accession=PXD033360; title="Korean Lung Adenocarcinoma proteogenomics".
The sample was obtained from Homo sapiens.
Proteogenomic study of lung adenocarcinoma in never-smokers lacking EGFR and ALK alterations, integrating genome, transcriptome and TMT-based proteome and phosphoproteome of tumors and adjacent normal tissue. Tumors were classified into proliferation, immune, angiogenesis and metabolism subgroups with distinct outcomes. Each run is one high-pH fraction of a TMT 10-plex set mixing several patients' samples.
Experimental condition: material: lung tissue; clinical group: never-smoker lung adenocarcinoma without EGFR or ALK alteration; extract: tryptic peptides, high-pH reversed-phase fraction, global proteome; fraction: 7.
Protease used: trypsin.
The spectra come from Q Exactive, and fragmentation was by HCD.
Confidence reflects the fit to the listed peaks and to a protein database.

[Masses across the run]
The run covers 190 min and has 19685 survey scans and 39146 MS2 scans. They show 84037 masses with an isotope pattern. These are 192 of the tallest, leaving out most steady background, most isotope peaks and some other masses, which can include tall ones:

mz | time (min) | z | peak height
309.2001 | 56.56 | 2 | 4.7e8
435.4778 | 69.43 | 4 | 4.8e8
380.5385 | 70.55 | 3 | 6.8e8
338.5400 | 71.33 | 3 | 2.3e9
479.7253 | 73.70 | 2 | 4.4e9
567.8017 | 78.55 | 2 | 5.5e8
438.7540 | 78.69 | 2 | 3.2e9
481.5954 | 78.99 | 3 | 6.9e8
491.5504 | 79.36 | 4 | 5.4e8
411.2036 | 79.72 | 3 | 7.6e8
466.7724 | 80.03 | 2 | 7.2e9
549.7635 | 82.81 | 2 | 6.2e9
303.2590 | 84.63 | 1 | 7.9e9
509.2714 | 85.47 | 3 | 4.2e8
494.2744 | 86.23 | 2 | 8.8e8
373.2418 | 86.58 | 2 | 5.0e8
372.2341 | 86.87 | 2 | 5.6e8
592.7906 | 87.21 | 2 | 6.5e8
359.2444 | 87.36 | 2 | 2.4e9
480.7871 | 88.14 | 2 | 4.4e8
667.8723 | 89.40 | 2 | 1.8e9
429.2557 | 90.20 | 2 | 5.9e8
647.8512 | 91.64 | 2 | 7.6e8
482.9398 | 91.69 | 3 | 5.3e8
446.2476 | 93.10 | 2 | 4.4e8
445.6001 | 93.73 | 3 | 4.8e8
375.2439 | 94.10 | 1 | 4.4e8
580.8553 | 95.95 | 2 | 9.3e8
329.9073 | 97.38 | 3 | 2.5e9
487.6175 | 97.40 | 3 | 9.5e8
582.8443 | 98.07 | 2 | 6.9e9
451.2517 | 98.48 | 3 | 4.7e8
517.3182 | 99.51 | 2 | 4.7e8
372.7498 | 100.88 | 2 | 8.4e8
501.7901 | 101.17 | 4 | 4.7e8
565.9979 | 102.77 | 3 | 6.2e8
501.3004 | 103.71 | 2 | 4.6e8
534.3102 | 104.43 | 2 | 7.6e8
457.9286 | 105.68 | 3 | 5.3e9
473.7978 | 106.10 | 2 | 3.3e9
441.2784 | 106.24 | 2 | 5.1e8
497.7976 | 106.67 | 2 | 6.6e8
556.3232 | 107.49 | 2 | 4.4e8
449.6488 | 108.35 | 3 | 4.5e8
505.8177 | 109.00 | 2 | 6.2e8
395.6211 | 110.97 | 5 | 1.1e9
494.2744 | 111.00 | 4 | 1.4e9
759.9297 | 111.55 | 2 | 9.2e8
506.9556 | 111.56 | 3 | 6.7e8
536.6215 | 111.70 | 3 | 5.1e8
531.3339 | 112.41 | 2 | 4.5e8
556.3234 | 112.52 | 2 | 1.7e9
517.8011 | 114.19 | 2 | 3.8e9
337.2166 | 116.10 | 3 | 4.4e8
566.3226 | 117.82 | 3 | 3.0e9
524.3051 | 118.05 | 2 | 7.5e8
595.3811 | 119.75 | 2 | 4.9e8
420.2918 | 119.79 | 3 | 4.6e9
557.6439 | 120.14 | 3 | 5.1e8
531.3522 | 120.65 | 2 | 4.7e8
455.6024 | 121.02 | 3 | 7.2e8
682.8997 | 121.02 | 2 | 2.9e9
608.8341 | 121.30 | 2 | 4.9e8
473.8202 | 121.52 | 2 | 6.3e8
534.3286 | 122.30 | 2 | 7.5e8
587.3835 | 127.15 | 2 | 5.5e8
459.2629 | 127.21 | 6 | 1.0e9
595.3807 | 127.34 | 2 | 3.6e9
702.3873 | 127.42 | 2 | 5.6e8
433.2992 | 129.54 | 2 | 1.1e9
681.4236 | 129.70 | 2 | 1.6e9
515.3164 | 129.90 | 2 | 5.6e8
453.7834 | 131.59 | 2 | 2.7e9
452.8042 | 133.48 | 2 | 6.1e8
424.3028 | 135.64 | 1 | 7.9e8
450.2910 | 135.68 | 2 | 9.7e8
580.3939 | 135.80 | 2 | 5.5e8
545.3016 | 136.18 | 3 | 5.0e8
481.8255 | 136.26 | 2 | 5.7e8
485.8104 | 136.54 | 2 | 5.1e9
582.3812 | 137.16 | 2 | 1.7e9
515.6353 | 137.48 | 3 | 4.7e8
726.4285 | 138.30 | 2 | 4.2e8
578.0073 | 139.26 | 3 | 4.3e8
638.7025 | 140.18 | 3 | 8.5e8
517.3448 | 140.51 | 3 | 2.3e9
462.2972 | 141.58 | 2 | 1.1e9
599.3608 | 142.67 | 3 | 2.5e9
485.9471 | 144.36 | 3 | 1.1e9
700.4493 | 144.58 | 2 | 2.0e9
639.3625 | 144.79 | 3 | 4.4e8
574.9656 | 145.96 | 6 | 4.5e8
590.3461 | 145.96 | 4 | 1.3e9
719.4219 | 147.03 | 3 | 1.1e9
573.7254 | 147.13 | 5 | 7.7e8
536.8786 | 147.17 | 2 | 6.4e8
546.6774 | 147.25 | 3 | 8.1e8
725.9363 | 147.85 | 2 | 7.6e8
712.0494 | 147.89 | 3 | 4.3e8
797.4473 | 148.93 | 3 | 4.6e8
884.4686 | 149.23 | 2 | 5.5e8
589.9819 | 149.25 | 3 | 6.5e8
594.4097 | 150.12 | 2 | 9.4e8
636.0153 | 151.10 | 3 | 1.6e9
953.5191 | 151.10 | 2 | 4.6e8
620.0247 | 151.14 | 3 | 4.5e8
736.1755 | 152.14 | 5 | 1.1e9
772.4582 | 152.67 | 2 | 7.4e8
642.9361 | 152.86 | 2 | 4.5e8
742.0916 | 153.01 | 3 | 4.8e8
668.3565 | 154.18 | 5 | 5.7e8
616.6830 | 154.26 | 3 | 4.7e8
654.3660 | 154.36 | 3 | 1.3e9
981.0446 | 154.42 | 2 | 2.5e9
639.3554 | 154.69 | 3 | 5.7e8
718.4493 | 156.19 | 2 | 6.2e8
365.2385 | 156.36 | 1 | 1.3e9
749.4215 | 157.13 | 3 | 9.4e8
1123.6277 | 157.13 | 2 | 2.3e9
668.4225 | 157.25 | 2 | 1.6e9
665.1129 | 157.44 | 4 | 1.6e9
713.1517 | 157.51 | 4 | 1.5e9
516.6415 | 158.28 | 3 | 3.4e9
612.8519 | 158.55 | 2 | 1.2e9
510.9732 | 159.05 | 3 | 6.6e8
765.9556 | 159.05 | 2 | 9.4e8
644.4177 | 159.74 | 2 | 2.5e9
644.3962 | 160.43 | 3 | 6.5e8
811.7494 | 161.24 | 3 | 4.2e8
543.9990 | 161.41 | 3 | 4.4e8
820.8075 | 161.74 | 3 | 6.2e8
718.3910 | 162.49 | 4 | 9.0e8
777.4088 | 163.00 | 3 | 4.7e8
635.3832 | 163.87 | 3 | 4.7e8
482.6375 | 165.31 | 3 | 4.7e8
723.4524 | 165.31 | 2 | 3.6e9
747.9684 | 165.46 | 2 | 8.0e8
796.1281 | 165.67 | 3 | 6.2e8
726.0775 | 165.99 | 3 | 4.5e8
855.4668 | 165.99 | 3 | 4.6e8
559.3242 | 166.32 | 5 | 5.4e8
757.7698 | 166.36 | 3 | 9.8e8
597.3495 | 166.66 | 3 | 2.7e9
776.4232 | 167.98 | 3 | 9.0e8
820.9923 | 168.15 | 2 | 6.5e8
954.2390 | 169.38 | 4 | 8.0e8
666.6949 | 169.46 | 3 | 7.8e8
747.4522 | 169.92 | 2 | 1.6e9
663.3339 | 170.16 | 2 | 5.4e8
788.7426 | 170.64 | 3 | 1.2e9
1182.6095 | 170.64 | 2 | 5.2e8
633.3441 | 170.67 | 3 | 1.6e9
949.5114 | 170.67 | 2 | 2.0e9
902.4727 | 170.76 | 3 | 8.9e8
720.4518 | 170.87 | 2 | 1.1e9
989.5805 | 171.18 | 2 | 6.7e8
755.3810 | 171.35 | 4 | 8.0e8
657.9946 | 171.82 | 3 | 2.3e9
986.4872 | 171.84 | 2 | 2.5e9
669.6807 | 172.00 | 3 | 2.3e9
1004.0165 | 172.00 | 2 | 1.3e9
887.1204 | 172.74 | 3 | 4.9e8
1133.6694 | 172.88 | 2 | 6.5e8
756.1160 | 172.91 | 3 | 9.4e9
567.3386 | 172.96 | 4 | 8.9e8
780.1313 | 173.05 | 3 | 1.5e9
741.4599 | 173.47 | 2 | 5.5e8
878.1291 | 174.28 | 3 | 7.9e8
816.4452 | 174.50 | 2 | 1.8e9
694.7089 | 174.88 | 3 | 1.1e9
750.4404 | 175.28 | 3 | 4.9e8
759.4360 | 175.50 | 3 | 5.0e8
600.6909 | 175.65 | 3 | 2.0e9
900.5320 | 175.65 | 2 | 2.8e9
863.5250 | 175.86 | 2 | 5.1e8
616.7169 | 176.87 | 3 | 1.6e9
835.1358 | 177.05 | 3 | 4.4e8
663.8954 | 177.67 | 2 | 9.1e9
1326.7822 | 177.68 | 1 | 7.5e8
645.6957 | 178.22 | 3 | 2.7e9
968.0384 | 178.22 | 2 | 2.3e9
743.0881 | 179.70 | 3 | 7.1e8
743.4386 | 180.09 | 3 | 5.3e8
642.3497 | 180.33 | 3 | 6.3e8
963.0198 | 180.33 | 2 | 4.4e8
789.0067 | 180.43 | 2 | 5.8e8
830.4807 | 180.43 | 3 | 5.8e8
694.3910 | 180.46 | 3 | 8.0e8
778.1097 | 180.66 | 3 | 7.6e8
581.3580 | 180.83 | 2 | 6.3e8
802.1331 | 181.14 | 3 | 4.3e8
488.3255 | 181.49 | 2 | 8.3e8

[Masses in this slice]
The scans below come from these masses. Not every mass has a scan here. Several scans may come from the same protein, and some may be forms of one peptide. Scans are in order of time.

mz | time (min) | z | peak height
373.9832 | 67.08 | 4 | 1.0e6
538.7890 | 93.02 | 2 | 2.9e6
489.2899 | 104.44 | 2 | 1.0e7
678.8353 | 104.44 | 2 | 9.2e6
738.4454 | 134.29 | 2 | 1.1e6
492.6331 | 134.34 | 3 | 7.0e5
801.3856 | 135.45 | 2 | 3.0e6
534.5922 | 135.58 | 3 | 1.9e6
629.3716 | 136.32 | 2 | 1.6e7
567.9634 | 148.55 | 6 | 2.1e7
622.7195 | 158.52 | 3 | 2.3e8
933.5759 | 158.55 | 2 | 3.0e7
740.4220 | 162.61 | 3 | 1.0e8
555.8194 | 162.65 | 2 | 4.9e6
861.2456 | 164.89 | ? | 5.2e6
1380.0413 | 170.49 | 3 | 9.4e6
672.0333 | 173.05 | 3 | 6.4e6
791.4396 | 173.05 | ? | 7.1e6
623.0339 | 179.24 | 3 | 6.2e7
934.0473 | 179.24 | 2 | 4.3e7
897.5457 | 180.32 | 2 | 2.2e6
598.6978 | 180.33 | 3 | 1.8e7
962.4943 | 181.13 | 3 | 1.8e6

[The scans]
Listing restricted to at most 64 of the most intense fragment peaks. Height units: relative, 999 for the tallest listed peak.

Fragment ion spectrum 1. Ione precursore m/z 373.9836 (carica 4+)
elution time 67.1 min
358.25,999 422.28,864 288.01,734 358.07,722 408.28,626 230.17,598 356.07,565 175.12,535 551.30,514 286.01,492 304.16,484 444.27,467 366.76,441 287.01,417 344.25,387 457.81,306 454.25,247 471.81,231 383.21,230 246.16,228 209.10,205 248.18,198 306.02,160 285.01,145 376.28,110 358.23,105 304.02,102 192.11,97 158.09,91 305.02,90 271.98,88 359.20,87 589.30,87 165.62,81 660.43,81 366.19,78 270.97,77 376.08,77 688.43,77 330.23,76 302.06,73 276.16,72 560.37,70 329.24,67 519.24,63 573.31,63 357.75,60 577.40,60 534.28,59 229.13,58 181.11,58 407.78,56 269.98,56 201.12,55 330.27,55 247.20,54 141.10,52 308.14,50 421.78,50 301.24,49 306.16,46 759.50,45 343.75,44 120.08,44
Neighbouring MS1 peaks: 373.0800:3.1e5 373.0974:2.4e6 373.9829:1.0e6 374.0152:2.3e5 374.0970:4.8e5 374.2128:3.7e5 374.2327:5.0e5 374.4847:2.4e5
Fragment assignments:
y1-NH3: 158.09
y1: 175.12
y3(2+): 192.11
y2-NH3: 229.13
whole tag: 230.17
y2: 246.16
y5(2+): 276.16
PAH internal: 306.16
a1: 330.23
b1: 358.23
b2(2+): 358.25
y3-NH3: 366.19
y3: 383.21
b3(2+): 422.28
y4: 454.25
b4(2+): 471.81
y5-NH3: 534.28
y5: 551.30
Best candidate: [+229.1629]-QK[+229.1629]QVPAHAR
P(correct): 99%
Protein: Complement factor B (CFB, P00751)

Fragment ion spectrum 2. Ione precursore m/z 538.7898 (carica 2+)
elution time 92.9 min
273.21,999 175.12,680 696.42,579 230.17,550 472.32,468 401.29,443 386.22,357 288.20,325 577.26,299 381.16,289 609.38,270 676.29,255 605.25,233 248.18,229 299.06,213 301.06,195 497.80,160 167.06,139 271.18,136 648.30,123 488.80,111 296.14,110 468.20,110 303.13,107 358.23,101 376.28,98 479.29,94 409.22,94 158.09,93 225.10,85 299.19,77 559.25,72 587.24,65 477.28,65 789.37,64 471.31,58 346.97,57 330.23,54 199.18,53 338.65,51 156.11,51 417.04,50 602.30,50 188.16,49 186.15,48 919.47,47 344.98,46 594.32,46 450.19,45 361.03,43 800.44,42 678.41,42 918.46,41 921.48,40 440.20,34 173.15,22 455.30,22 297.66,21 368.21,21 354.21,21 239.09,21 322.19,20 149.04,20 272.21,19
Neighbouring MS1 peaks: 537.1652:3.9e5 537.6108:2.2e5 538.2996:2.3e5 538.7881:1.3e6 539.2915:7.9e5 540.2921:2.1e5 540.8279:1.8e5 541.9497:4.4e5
Fragment assignments:
y1-NH3: 158.09
y1: 175.12
SH internal: 225.10
whole tag: 230.17
y2-NH3: 271.18
y2: 288.20
SHA internal: 296.14
HAL internal: 322.19
b4(2+): 338.65
b1: 381.16
y3: 401.29
SHAL internal: 409.22
a2: 440.20
b2-H2O: 450.19
y4-NH3: 455.30
b2: 468.20
y4: 472.32
a3: 577.26
b3-H2O: 587.24
b3: 605.25
y5: 609.38
a4: 648.30
b4: 676.29
y6-H2O: 678.41
y6: 696.42
b5: 789.37
Best candidate: [+229.1629]-C[+47.9847]SHALIR
P(correct): 90%
Protein: Putative hydrolase DDAH2 (DDAH2, O95865)

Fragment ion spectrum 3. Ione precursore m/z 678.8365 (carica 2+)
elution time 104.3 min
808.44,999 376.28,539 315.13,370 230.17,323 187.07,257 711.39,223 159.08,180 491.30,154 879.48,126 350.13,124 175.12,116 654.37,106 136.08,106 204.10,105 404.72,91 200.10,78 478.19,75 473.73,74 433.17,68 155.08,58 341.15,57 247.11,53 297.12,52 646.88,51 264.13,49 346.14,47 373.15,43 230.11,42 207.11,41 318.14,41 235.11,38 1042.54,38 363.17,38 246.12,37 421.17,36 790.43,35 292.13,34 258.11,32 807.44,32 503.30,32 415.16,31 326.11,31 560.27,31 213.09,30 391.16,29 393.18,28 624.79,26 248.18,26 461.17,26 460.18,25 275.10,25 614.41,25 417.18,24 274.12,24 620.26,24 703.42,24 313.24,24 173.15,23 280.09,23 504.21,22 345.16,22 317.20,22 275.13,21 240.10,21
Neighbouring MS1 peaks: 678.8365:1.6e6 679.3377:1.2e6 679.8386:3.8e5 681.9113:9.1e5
Fragment assignments:
immonium Y: 136.08
PG internal: 155.08
a2: 159.08
b2: 187.07
AQ internal: 200.10
YA-CO internal: 207.11
whole tag: 230.17
YA internal: 235.11
QY-CO internal: 264.13
QY internal: 292.13
b3-H2O: 297.12
b3: 315.13
PGY internal: 318.14
AQY internal: 363.17
y1: 376.28
y5(2+): 404.72
PGYD internal: 433.17
b4-H2O: 460.18
b4-NH3: 461.17
b4: 478.19
y2: 491.30
y3: 654.37
y4: 711.39
y5-H2O: 790.43
y5: 808.44
y6: 879.48
y7: 1042.54
Best candidate: DAQYAPGYDK[+229.1629]
P(correct): 99%
Protein: Complement factor B (CFB, P00751)

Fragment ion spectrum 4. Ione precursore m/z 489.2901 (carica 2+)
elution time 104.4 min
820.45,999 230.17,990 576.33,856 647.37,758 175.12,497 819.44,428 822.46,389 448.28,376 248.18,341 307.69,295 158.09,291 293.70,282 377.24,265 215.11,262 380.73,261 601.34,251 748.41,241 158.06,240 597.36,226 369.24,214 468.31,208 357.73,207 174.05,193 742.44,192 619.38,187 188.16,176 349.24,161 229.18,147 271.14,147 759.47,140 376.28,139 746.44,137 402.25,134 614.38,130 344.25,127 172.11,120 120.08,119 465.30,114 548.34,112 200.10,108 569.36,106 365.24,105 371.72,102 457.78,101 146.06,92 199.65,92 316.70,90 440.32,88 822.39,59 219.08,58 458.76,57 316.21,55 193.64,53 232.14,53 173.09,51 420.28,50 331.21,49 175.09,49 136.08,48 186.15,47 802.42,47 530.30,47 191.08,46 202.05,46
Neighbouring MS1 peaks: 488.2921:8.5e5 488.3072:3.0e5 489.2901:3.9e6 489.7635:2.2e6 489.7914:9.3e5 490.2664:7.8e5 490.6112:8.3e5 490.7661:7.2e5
Fragment assignments:
immonium F: 120.08
y1-NH3: 158.09
y1: 175.12
y2-NH3: 215.11
whole tag: 230.17
y2: 232.14
AQA internal: 271.14
y3: 331.21
a1: 349.24
b1: 377.24
y4: 402.25
a2: 420.28
b2: 448.28
y5: 530.30
a3: 548.34
b3: 576.33
y6: 601.34
a4: 619.38
b4: 647.37
b5: 746.44
Best candidate: [+229.1629]-FAQAVGR
P(correct): 99%
Protein: Isocitrate dehydrogenase [NAD] subunit beta, mitochondrial (IDH3B, O43837)

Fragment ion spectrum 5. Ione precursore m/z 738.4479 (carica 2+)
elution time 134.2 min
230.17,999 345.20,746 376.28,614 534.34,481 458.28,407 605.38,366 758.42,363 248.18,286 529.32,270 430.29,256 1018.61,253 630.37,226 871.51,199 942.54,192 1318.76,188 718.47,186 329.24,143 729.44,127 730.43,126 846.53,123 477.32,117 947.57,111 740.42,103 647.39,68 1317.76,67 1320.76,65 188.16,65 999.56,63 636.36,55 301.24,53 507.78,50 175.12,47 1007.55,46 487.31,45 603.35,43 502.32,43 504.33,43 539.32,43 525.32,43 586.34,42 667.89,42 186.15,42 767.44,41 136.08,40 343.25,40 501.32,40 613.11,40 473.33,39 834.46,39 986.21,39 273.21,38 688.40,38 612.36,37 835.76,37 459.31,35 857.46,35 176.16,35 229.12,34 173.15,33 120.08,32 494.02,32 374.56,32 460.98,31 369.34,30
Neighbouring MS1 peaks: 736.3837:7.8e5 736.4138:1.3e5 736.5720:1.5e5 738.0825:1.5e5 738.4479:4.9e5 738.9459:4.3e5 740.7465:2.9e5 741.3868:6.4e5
Fragment assignments:
whole tag: 230.17
b1: 345.20
y1: 376.28
a2: 430.29
b2: 458.28
y2-H2O: 459.31
y2: 477.32
a3: 501.32
b3: 529.32
y3: 534.34
y4: 605.38
b4-H2O: 612.36
b4: 630.37
y5: 718.47
p-H2O(2+): 729.44
a5: 730.43
b5-H2O: 740.42
b5: 758.42
y6: 846.53
b6: 871.51
b7: 942.54
y7: 947.57
b8: 999.56
y8: 1018.61
Best candidate: [+229.1629]-DIATQLAGTK[+229.1629]
P(correct): 99%
Protein: Glutathione synthetase (GSS, P48637)

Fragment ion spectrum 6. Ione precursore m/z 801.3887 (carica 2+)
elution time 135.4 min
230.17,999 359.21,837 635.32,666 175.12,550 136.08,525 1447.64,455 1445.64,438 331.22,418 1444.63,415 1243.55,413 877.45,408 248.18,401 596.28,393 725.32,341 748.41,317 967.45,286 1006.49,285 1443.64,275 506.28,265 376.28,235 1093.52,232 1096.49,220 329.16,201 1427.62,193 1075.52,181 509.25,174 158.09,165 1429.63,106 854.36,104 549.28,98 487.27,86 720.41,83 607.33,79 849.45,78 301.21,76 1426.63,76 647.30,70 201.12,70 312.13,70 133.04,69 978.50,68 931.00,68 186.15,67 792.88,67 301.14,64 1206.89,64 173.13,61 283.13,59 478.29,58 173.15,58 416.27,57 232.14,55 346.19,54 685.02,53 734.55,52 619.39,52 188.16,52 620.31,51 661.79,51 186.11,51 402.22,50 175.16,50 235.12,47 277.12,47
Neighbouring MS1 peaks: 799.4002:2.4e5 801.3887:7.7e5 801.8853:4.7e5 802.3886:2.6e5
Fragment assignments:
immonium Y: 136.08
y1-NH3: 158.09
y1: 175.12
whole tag: 230.17
y2: 232.14
FE internal: 277.12
y3-NH3: 329.16
a1: 331.22
y3: 346.19
b1: 359.21
a2: 478.29
b2: 506.28
y4: 509.25
y5: 596.28
a3: 607.33
b3: 635.32
a4: 720.41
y6: 725.32
b4: 748.41
p-NH3(2+): 792.88
y7: 854.36
b5: 877.45
y8: 967.45
a6: 978.50
b6: 1006.49
b7-H2O: 1075.52
b7: 1093.52
y9: 1096.49
y10: 1243.55
Best candidate: [+229.1629]-EFELEESYNGR
P(correct): 99%
Protein: FK506-binding protein 15 (FKBP15, Q5T1M5)

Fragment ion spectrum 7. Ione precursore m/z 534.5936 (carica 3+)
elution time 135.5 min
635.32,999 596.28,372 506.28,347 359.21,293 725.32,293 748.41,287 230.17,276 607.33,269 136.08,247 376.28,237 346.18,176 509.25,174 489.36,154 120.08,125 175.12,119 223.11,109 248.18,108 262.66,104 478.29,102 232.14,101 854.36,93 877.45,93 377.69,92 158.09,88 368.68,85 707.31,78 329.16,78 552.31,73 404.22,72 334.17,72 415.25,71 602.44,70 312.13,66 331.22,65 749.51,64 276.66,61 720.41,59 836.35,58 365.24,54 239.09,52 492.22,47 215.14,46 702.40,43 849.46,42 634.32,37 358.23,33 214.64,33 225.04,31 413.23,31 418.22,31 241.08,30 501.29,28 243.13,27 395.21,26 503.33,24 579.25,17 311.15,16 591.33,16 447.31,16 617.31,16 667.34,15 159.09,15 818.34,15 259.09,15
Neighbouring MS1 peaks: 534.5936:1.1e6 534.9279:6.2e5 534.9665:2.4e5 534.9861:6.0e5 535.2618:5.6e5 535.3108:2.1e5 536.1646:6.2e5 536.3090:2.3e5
The same neutral mass as scan 6, at another charge and at about the same time. Shared peaks include scan 6's b5, y1, y2, y3, y4, y5, y6 and y7.
Fragment assignments:
immonium F: 120.08
immonium Y: 136.08
y1-NH3: 158.09
y1: 175.12
EL-CO internal: 215.14
whole tag: 230.17
y2: 232.14
EE-H2O internal: 241.08
EL internal: 243.13
EE internal: 259.09
y3-NH3: 329.16
a1: 331.22
y3: 346.18
b1: 359.21
a2: 478.29
y4-NH3: 492.22
b2: 506.28
y4: 509.25
y5-NH3: 579.25
y5: 596.28
a3: 607.33
b3-H2O: 617.31
b3: 635.32
y6-H2O: 707.31
a4: 720.41
y6: 725.32
b4: 748.41
y7-H2O: 836.35
a5: 849.46
y7: 854.36
b5: 877.45
Best candidate: [+229.1629]-EFELEESYNGR
P(correct): 99%
Protein: FK506-binding protein 15 (FKBP15, Q5T1M5)

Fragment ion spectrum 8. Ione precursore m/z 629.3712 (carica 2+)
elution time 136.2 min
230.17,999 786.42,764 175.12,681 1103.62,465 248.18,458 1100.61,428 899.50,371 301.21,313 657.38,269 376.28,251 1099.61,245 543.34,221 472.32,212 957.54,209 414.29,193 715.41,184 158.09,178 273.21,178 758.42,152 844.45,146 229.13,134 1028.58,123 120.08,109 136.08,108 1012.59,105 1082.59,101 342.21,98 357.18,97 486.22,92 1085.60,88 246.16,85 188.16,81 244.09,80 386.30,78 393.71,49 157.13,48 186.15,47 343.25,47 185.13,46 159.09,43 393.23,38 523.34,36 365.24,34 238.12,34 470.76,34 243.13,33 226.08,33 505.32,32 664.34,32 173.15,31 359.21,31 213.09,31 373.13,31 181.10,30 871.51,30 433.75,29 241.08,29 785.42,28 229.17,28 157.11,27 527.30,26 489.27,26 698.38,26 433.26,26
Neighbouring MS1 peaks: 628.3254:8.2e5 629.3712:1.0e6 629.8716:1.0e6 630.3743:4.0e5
Fragment assignments:
y1-H2O: 157.11
LA-CO internal: 157.13
y1-NH3: 158.09
y1: 175.12
LA internal: 185.13
EN-H2O internal: 226.08
y2-NH3: 229.13
whole tag: 230.17
IE internal: 243.13
EN internal: 244.09
y2: 246.16
a1: 273.21
b1: 301.21
y3-NH3: 342.21
IEN internal: 357.18
ENE internal: 373.13
a2: 386.30
b2: 414.29
y8-NH3(2+): 470.76
y4: 472.32
IENE internal: 486.22
b3: 543.34
b4: 657.38
y6-NH3: 698.38
y6: 715.41
a5: 758.42
b5: 786.42
y7: 844.45
a6: 871.51
b6: 899.50
y8: 957.54
b7: 1012.59
Best candidate: [+229.1629]-AIENELLAR
P(correct): 99%
Protein: Glutathione synthetase (GSS, P48637)

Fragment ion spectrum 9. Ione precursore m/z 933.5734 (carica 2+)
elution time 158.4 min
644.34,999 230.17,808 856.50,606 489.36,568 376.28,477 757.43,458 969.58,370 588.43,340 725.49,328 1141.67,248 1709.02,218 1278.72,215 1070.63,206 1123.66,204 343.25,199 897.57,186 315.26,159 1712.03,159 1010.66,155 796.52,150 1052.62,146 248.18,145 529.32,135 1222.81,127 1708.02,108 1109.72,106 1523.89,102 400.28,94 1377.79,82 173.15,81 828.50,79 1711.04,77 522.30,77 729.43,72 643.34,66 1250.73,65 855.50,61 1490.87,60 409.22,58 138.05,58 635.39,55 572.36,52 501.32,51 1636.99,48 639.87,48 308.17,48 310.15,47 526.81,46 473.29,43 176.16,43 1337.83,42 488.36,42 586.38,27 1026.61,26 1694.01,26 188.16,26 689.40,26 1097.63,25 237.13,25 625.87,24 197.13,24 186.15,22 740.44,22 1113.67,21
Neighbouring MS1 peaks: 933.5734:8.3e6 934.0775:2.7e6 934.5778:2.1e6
Fragment assignments:
whole tag: 230.17
HV internal: 237.13
AHV internal: 308.17
TAH internal: 310.15
a1: 315.26
b1: 343.25
y1: 376.28
b2: 400.28
TAHV internal: 409.22
y2: 489.36
a3: 501.32
b3: 529.32
y3: 588.43
b10(2+): 639.87
b4: 644.34
b11(2+): 689.40
y4: 725.49
a5: 729.43
b5: 757.43
y5: 796.52
a6: 828.50
b6: 856.50
y6: 897.57
b7: 969.58
y7: 1010.66
b8-H2O: 1052.62
b8: 1070.63
y8: 1109.72
a9: 1113.67
b9-H2O: 1123.66
b9: 1141.67
y9: 1222.81
a10: 1250.73
b10: 1278.72
y10: 1337.83
b11: 1377.79
b12: 1490.87
y12: 1523.89
Best candidate: [+229.1629]-LGEDIVITAHVLK[+229.1629]
P(correct): 99%
Protein: Acyl-coenzyme A thioesterase 13 (ACOT13, Q9NPJ3)

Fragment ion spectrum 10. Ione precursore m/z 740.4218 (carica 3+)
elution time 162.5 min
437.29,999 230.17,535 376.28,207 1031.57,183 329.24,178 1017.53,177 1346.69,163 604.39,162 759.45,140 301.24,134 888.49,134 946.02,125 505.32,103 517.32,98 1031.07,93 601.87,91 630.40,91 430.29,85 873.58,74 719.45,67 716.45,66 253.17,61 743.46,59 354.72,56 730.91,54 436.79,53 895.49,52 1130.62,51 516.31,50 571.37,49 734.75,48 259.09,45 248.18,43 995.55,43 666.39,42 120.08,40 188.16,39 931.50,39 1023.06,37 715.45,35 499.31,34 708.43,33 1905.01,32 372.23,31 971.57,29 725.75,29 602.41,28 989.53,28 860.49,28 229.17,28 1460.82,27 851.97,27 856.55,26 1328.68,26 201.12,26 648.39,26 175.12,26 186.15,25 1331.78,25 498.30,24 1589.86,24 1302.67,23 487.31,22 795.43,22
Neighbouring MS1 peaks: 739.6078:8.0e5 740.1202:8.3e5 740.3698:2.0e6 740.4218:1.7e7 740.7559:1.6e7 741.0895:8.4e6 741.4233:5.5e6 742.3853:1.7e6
Fragment assignments:
SL internal: 201.12
whole tag: 230.17
y2(2+): 253.17
EE internal: 259.09
a1: 301.24
b1: 329.24
y4-NH3(2+): 372.23
y1: 376.28
b2: 430.29
y5(2+): 437.29
y2-H2O: 487.31
LRVE internal: 498.30
b3-H2O: 499.31
y2: 505.32
b3: 517.32
y8(2+): 601.87
a4: 602.41
y3: 604.39
b4: 630.40
y9(2+): 666.39
y10(2+): 730.91
p-NH3(3+): 734.75
y4-NH3: 743.46
b5: 759.45
y11(2+): 795.43
y12(2+): 851.97
y5-NH3: 856.55
a6: 860.49
y5: 873.58
b6: 888.49
y13(2+): 895.49
y14(2+): 946.02
y6-NH3: 971.57
a7: 989.53
b7: 1017.53
b8: 1130.62
b10-H2O: 1328.68
y9: 1331.78
b10: 1346.69
y10: 1460.82
y11: 1589.86
Best candidate: [+229.1629]-VTSLEEELTDLRVEK[+229.1629]
P(correct): 99%
Protein: FK506-binding protein 15 (FKBP15, Q5T1M5)

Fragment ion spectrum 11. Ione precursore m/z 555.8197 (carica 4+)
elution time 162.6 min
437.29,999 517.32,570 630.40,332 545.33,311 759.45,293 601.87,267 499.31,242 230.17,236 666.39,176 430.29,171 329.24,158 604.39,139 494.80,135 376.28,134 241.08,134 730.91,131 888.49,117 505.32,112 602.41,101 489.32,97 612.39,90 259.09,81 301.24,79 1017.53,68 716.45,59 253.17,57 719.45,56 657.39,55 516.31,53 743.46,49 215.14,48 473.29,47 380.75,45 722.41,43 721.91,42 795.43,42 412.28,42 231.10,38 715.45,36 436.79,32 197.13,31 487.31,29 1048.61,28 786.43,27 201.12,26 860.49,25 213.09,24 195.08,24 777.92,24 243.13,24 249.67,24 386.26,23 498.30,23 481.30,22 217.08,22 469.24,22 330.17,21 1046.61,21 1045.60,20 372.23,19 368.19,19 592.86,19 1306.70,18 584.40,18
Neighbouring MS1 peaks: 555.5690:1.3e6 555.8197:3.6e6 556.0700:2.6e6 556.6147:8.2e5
Fragment assignments:
LT-H2O internal: 197.13
SL internal: 201.12
LT internal: 215.14
TD internal: 217.08
whole tag: 230.17
EE-CO internal: 231.10
EE-H2O internal: 241.08
LE internal: 243.13
y2(2+): 253.17
EE internal: 259.09
a1: 301.24
b1: 329.24
SLE internal: 330.17
y4-NH3(2+): 372.23
y1: 376.28
y4(2+): 380.75
b2-H2O: 412.28
b2: 430.29
y5(2+): 437.29
y2-H2O: 487.31
a3: 489.32
y6(2+): 494.80
LRVE internal: 498.30
b3-H2O: 499.31
y2: 505.32
b3: 517.32
y7(2+): 545.33
y8-H2O(2+): 592.86
y8(2+): 601.87
a4: 602.41
y3: 604.39
b4-H2O: 612.39
b4: 630.40
y9-H2O(2+): 657.39
y9(2+): 666.39
y10-H2O(2+): 721.91
y10-H2O(2+)+i: 722.41
y10(2+): 730.91
y4-NH3: 743.46
b5: 759.45
y11-H2O(2+): 786.43
y11(2+): 795.43
a6: 860.49
b6: 888.49
b7: 1017.53
Best candidate: [+229.1629]-VTSLEEELTDLRVEK[+229.1629] with an M+1 precursor
P(correct): 99%
Protein: FK506-binding protein 15 (FKBP15, Q5T1M5)

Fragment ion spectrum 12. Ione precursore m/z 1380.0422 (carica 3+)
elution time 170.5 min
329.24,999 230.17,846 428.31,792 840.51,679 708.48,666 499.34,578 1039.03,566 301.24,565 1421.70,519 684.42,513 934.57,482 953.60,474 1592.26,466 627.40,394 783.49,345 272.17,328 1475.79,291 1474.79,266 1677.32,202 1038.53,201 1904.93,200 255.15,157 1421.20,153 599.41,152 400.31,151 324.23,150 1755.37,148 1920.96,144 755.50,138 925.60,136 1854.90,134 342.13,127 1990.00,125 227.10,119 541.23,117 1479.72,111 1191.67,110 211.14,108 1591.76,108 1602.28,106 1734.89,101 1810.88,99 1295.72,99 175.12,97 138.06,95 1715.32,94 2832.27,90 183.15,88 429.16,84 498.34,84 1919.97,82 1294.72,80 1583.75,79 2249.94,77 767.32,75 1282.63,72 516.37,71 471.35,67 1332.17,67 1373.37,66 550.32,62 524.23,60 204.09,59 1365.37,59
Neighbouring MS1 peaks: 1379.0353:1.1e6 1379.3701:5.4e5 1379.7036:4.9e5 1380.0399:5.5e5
Fragment assignments:
y1: 175.12
IP-CO internal: 183.15
IP internal: 211.14
PE internal: 227.10
whole tag: 230.17
y2-NH3: 255.15
y2: 272.17
a1: 301.24
PIL internal: 324.23
b1: 329.24
PED internal: 342.13
a2: 400.31
b2: 428.31
PEDS internal: 429.16
a3: 471.35
y4: 498.34
b3: 499.34
PGEQE internal: 541.23
PEPIL internal: 550.32
a4: 599.41
b4: 627.40
b5: 684.42
y6: 708.48
a6: 755.50
b6: 783.49
b7: 840.51
a8: 925.60
y8: 934.57
b8: 953.60
y18(2+): 1038.53
y18(2+)+i: 1039.03
y10: 1191.67
b11: 1294.72
b11+i: 1295.72
p-NH3(3+): 1373.37
y25(2+): 1421.20
y25(2+)+i: 1421.70
y13: 1474.79
y13+i: 1475.79
y28(2+): 1591.76
b28-H2O(2+): 1592.26
b32-NH3(2+): 1810.88
y17: 1919.97
y17+i: 1920.96
Best candidate: [+229.1629]-VVAQGVGIPEDSIFTMADRGEC[+57.0215]VPGEQEPEPILIPR with an M+3 precursor
P(correct): 99%
Protein: Protein AMBP (AMBP, P02760)

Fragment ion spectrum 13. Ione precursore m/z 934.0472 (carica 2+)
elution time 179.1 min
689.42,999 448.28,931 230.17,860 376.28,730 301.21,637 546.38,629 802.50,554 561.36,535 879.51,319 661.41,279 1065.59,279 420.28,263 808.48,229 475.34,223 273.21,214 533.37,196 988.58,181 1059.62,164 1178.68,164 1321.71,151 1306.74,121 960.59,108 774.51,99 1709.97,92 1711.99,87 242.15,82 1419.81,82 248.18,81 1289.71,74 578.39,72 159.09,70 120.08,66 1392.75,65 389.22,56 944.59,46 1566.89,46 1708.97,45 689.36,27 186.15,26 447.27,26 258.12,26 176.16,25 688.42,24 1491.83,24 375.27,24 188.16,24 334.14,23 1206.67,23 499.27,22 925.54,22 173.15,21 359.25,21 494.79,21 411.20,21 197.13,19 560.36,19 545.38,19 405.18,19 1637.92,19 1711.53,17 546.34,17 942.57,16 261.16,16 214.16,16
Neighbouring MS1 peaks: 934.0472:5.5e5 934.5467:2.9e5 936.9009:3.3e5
Fragment assignments:
immonium F: 120.08
immonium W: 159.09
IQ-CO internal: 214.16
whole tag: 230.17
IQ internal: 242.15
WA internal: 258.12
FI internal: 261.16
a1: 273.21
b1: 301.21
AFD internal: 334.14
y1-NH3: 359.25
y1: 376.28
FIQ internal: 389.22
AFDA internal: 405.18
a2: 420.28
b2: 448.28
y2: 475.34
QLWA internal: 499.27
a3: 533.37
y3: 546.38
b3: 561.36
y4: 661.41
b4: 689.42
a5: 774.51
b5: 802.50
y5: 808.48
y6: 879.51
p-NH3(2+): 925.54
a6: 960.59
b6: 988.58
b7: 1059.62
y7: 1065.59
y8: 1178.68
y9-NH3: 1289.71
y9: 1306.74
b9: 1321.71
b10: 1392.75
y10: 1419.81
b11: 1491.83
y11: 1566.89
Best candidate: [+229.1629]-AFIQLWAFDAVK[+229.1629]
P(correct): 99%
Protein: Protein AMBP (AMBP, P02760)

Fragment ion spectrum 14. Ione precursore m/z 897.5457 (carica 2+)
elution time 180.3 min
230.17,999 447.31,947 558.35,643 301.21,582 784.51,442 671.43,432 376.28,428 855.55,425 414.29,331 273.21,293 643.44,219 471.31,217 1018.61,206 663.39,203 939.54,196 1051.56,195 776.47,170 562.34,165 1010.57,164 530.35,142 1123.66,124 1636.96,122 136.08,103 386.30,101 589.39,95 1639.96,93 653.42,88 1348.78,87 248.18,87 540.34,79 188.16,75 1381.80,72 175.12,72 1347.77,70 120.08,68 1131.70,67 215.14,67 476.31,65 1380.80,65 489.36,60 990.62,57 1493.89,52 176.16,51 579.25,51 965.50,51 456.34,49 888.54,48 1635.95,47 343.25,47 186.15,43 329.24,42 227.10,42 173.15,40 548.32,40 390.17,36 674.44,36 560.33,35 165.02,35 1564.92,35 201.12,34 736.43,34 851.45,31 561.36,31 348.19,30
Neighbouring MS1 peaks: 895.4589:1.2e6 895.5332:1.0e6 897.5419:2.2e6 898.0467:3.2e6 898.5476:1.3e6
Fragment assignments:
immonium Y: 136.08
SI internal: 201.12
LT internal: 215.14
whole tag: 230.17
a1: 273.21
b1: 301.21
LAY internal: 348.19
y1: 376.28
a2: 386.30
b2: 414.29
y2: 447.31
b3: 471.31
a4: 530.35
b4-H2O: 540.34
b4: 558.35
y3: 562.34
a5: 643.44
b5-H2O: 653.42
y4: 663.39
b5: 671.43
y5: 776.47
b6: 784.51
b7: 855.55
p-H2O(2+): 888.54
y6: 939.54
a8: 990.62
y7: 1010.57
b8: 1018.61
y8: 1123.66
b9: 1131.70
b11: 1347.77
b11+i: 1348.78
y11: 1380.80
y11+i: 1381.80
y12: 1493.89
Best candidate: [+229.1629]-ALGSILAYLTDAK[+229.1629]
P(correct): 99%
Protein: Paladin (PALD1, Q9ULE6)

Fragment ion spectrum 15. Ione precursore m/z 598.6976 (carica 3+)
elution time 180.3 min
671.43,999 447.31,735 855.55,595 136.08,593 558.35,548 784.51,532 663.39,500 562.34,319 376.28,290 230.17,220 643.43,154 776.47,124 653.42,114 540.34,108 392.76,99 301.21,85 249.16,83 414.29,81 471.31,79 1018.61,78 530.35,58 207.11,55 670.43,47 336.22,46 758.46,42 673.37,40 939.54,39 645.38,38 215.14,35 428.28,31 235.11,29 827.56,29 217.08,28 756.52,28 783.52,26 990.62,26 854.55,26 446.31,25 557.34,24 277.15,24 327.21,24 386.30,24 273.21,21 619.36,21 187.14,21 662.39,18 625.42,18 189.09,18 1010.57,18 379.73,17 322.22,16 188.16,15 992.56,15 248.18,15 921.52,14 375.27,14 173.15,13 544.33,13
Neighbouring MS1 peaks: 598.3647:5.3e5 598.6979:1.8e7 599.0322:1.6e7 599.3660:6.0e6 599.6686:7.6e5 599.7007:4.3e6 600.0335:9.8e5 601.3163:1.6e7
The same neutral mass as scan 14, in a different charge state and at about the same time. The peaks in common include scan 14's b8, y1, y2, y3, y4, y5, y6 and y7.
Fragment assignments:
immonium Y: 136.08
LT-CO internal: 187.14
TD-CO internal: 189.09
AY-CO internal: 207.11
LT internal: 215.14
TD internal: 217.08
whole tag: 230.17
AY internal: 235.11
YL-CO internal: 249.16
a1: 273.21
YL internal: 277.15
b1: 301.21
y1: 376.28
y5-H2O(2+): 379.73
a2: 386.30
b2: 414.29
y2: 447.31
b3: 471.31
a4: 530.35
b4-H2O: 540.34
y3-H2O: 544.33
b4: 558.35
y3: 562.34
a5: 643.43
y4-H2O: 645.38
b5-H2O: 653.42
y10(2+): 662.39
y4: 663.39
b5: 671.43
a6: 756.52
y5-H2O: 758.46
y5: 776.47
b6: 784.51
a7: 827.56
b7: 855.55
y6-H2O: 921.52
y6: 939.54
a8: 990.62
y7-H2O: 992.56
y7: 1010.57
b8: 1018.61
Best candidate: [+229.1629]-ALGSILAYLTDAK[+229.1629]
P(correct): 99%
Protein: Paladin (PALD1, Q9ULE6)

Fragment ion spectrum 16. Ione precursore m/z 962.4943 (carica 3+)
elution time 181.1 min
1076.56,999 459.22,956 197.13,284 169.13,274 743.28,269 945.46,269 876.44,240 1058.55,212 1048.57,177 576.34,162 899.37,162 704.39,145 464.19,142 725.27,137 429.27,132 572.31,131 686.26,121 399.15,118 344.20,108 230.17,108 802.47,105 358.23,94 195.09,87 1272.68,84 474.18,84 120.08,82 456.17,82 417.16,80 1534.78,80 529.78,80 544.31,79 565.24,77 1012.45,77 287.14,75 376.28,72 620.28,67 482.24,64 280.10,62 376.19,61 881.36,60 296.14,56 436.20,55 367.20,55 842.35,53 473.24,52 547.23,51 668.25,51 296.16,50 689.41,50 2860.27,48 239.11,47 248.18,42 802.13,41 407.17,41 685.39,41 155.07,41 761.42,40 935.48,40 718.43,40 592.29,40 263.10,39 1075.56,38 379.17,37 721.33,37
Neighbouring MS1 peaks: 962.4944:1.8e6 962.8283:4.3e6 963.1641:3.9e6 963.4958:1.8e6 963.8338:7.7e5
Fragment assignments:
immonium F: 120.08
PV-CO internal: 169.13
GH internal: 195.09
PV internal: 197.13
whole tag: 230.17
HT internal: 239.11
FD internal: 263.10
y2: 280.10
GHT internal: 296.14
PVF internal: 344.20
b1: 358.23
FDL internal: 376.19
y3-H2O: 399.15
PDGH internal: 407.17
y3: 417.16
b2: 429.27
y4-H2O: 456.17
PVFD internal: 459.22
y4: 474.18
PVFDL internal: 572.31
b3: 576.34
y6-H2O: 668.25
PVFDLL internal: 685.39
y6: 686.26
b4: 704.39
y7-H2O: 725.27
y7: 743.28
b5: 761.42
y8: 842.35
b6: 876.44
y9-H2O: 881.36
y9: 899.37
b7-H2O: 945.46
y10: 1012.45
a8: 1048.57
b8-H2O: 1058.55
b8: 1076.56
b10: 1272.68
b12: 1534.78
Best candidate: [+229.1629]-QAFQGDSIPVFDLLILGVGPDGHTC[+57.0215]
P(correct): 99%
Protein: 6-phosphogluconolactonase (PGLS, O95336)

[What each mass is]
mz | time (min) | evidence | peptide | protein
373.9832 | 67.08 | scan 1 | [+229.1629]-QK[+229.1629]QVPAHAR | CFB
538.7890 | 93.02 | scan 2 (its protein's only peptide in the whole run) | [+229.1629]-C[+47.9847]SHALIR | DDAH2 (rests on one peptide)
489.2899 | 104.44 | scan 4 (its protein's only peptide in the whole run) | [+229.1629]-FAQAVGR | IDH3B (rests on one peptide)
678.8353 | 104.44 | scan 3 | DAQYAPGYDK[+229.1629] | CFB
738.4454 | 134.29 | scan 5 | [+229.1629]-DIATQLAGTK[+229.1629] | GSS
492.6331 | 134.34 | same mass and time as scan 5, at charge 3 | [+229.1629]-DIATQLAGTK[+229.1629] | GSS
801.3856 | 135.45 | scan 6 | [+229.1629]-EFELEESYNGR | FKBP15
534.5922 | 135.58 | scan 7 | [+229.1629]-EFELEESYNGR | FKBP15
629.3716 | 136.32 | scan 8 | [+229.1629]-AIENELLAR | GSS
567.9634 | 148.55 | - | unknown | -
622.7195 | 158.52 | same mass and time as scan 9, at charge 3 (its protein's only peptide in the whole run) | [+229.1629]-LGEDIVITAHVLK[+229.1629] | ACOT13 (rests on one peptide)
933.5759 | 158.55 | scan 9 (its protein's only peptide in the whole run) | [+229.1629]-LGEDIVITAHVLK[+229.1629] | ACOT13 (rests on one peptide)
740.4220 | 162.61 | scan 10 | [+229.1629]-VTSLEEELTDLRVEK[+229.1629] | FKBP15
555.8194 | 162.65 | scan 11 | [+229.1629]-VTSLEEELTDLRVEK[+229.1629] with an M+1 precursor | FKBP15
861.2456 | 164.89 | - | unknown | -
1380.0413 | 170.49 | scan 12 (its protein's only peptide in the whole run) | [+229.1629]-VVAQGVGIPEDSIFTMADRGEC[+57.0215]VPGEQEPEPILIPR with an M+3 precursor | AMBP (rests on one peptide)
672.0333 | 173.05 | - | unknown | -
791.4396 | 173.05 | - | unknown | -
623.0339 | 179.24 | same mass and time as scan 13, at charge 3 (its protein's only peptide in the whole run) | [+229.1629]-AFIQLWAFDAVK[+229.1629] | AMBP (rests on one peptide)
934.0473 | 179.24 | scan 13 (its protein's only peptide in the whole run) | [+229.1629]-AFIQLWAFDAVK[+229.1629] | AMBP (rests on one peptide)
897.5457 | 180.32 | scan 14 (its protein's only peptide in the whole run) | [+229.1629]-ALGSILAYLTDAK[+229.1629] | PALD1 (rests on one peptide)
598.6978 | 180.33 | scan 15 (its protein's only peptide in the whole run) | [+229.1629]-ALGSILAYLTDAK[+229.1629] | PALD1 (rests on one peptide)
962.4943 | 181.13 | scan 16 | [+229.1629]-QAFQGDSIPVFDLLILGVGPDGHTC[+57.0215] | PGLS

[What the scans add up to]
- Scans 1 and 3: 2 peptides of Complement factor B (CFB, P00751). These scans cover residues 659-668 and 731-739 of its 764 residues.
- Scans 5 and 8: 2 peptides of Glutathione synthetase (GSS, P48637). These scans cover residues 222-230 and 296-305 of its 474 residues.
- Scans 6, 7, 10 and 11: 2 peptides of FK506-binding protein 15 (FKBP15, Q5T1M5). These scans cover residues 722-736 and 901-911 of its 1219 residues.
- Scans 12 and 13: 2 peptides of Protein AMBP (AMBP, P02760). These scans cover residues 167-202 and 298-309 of its 352 residues.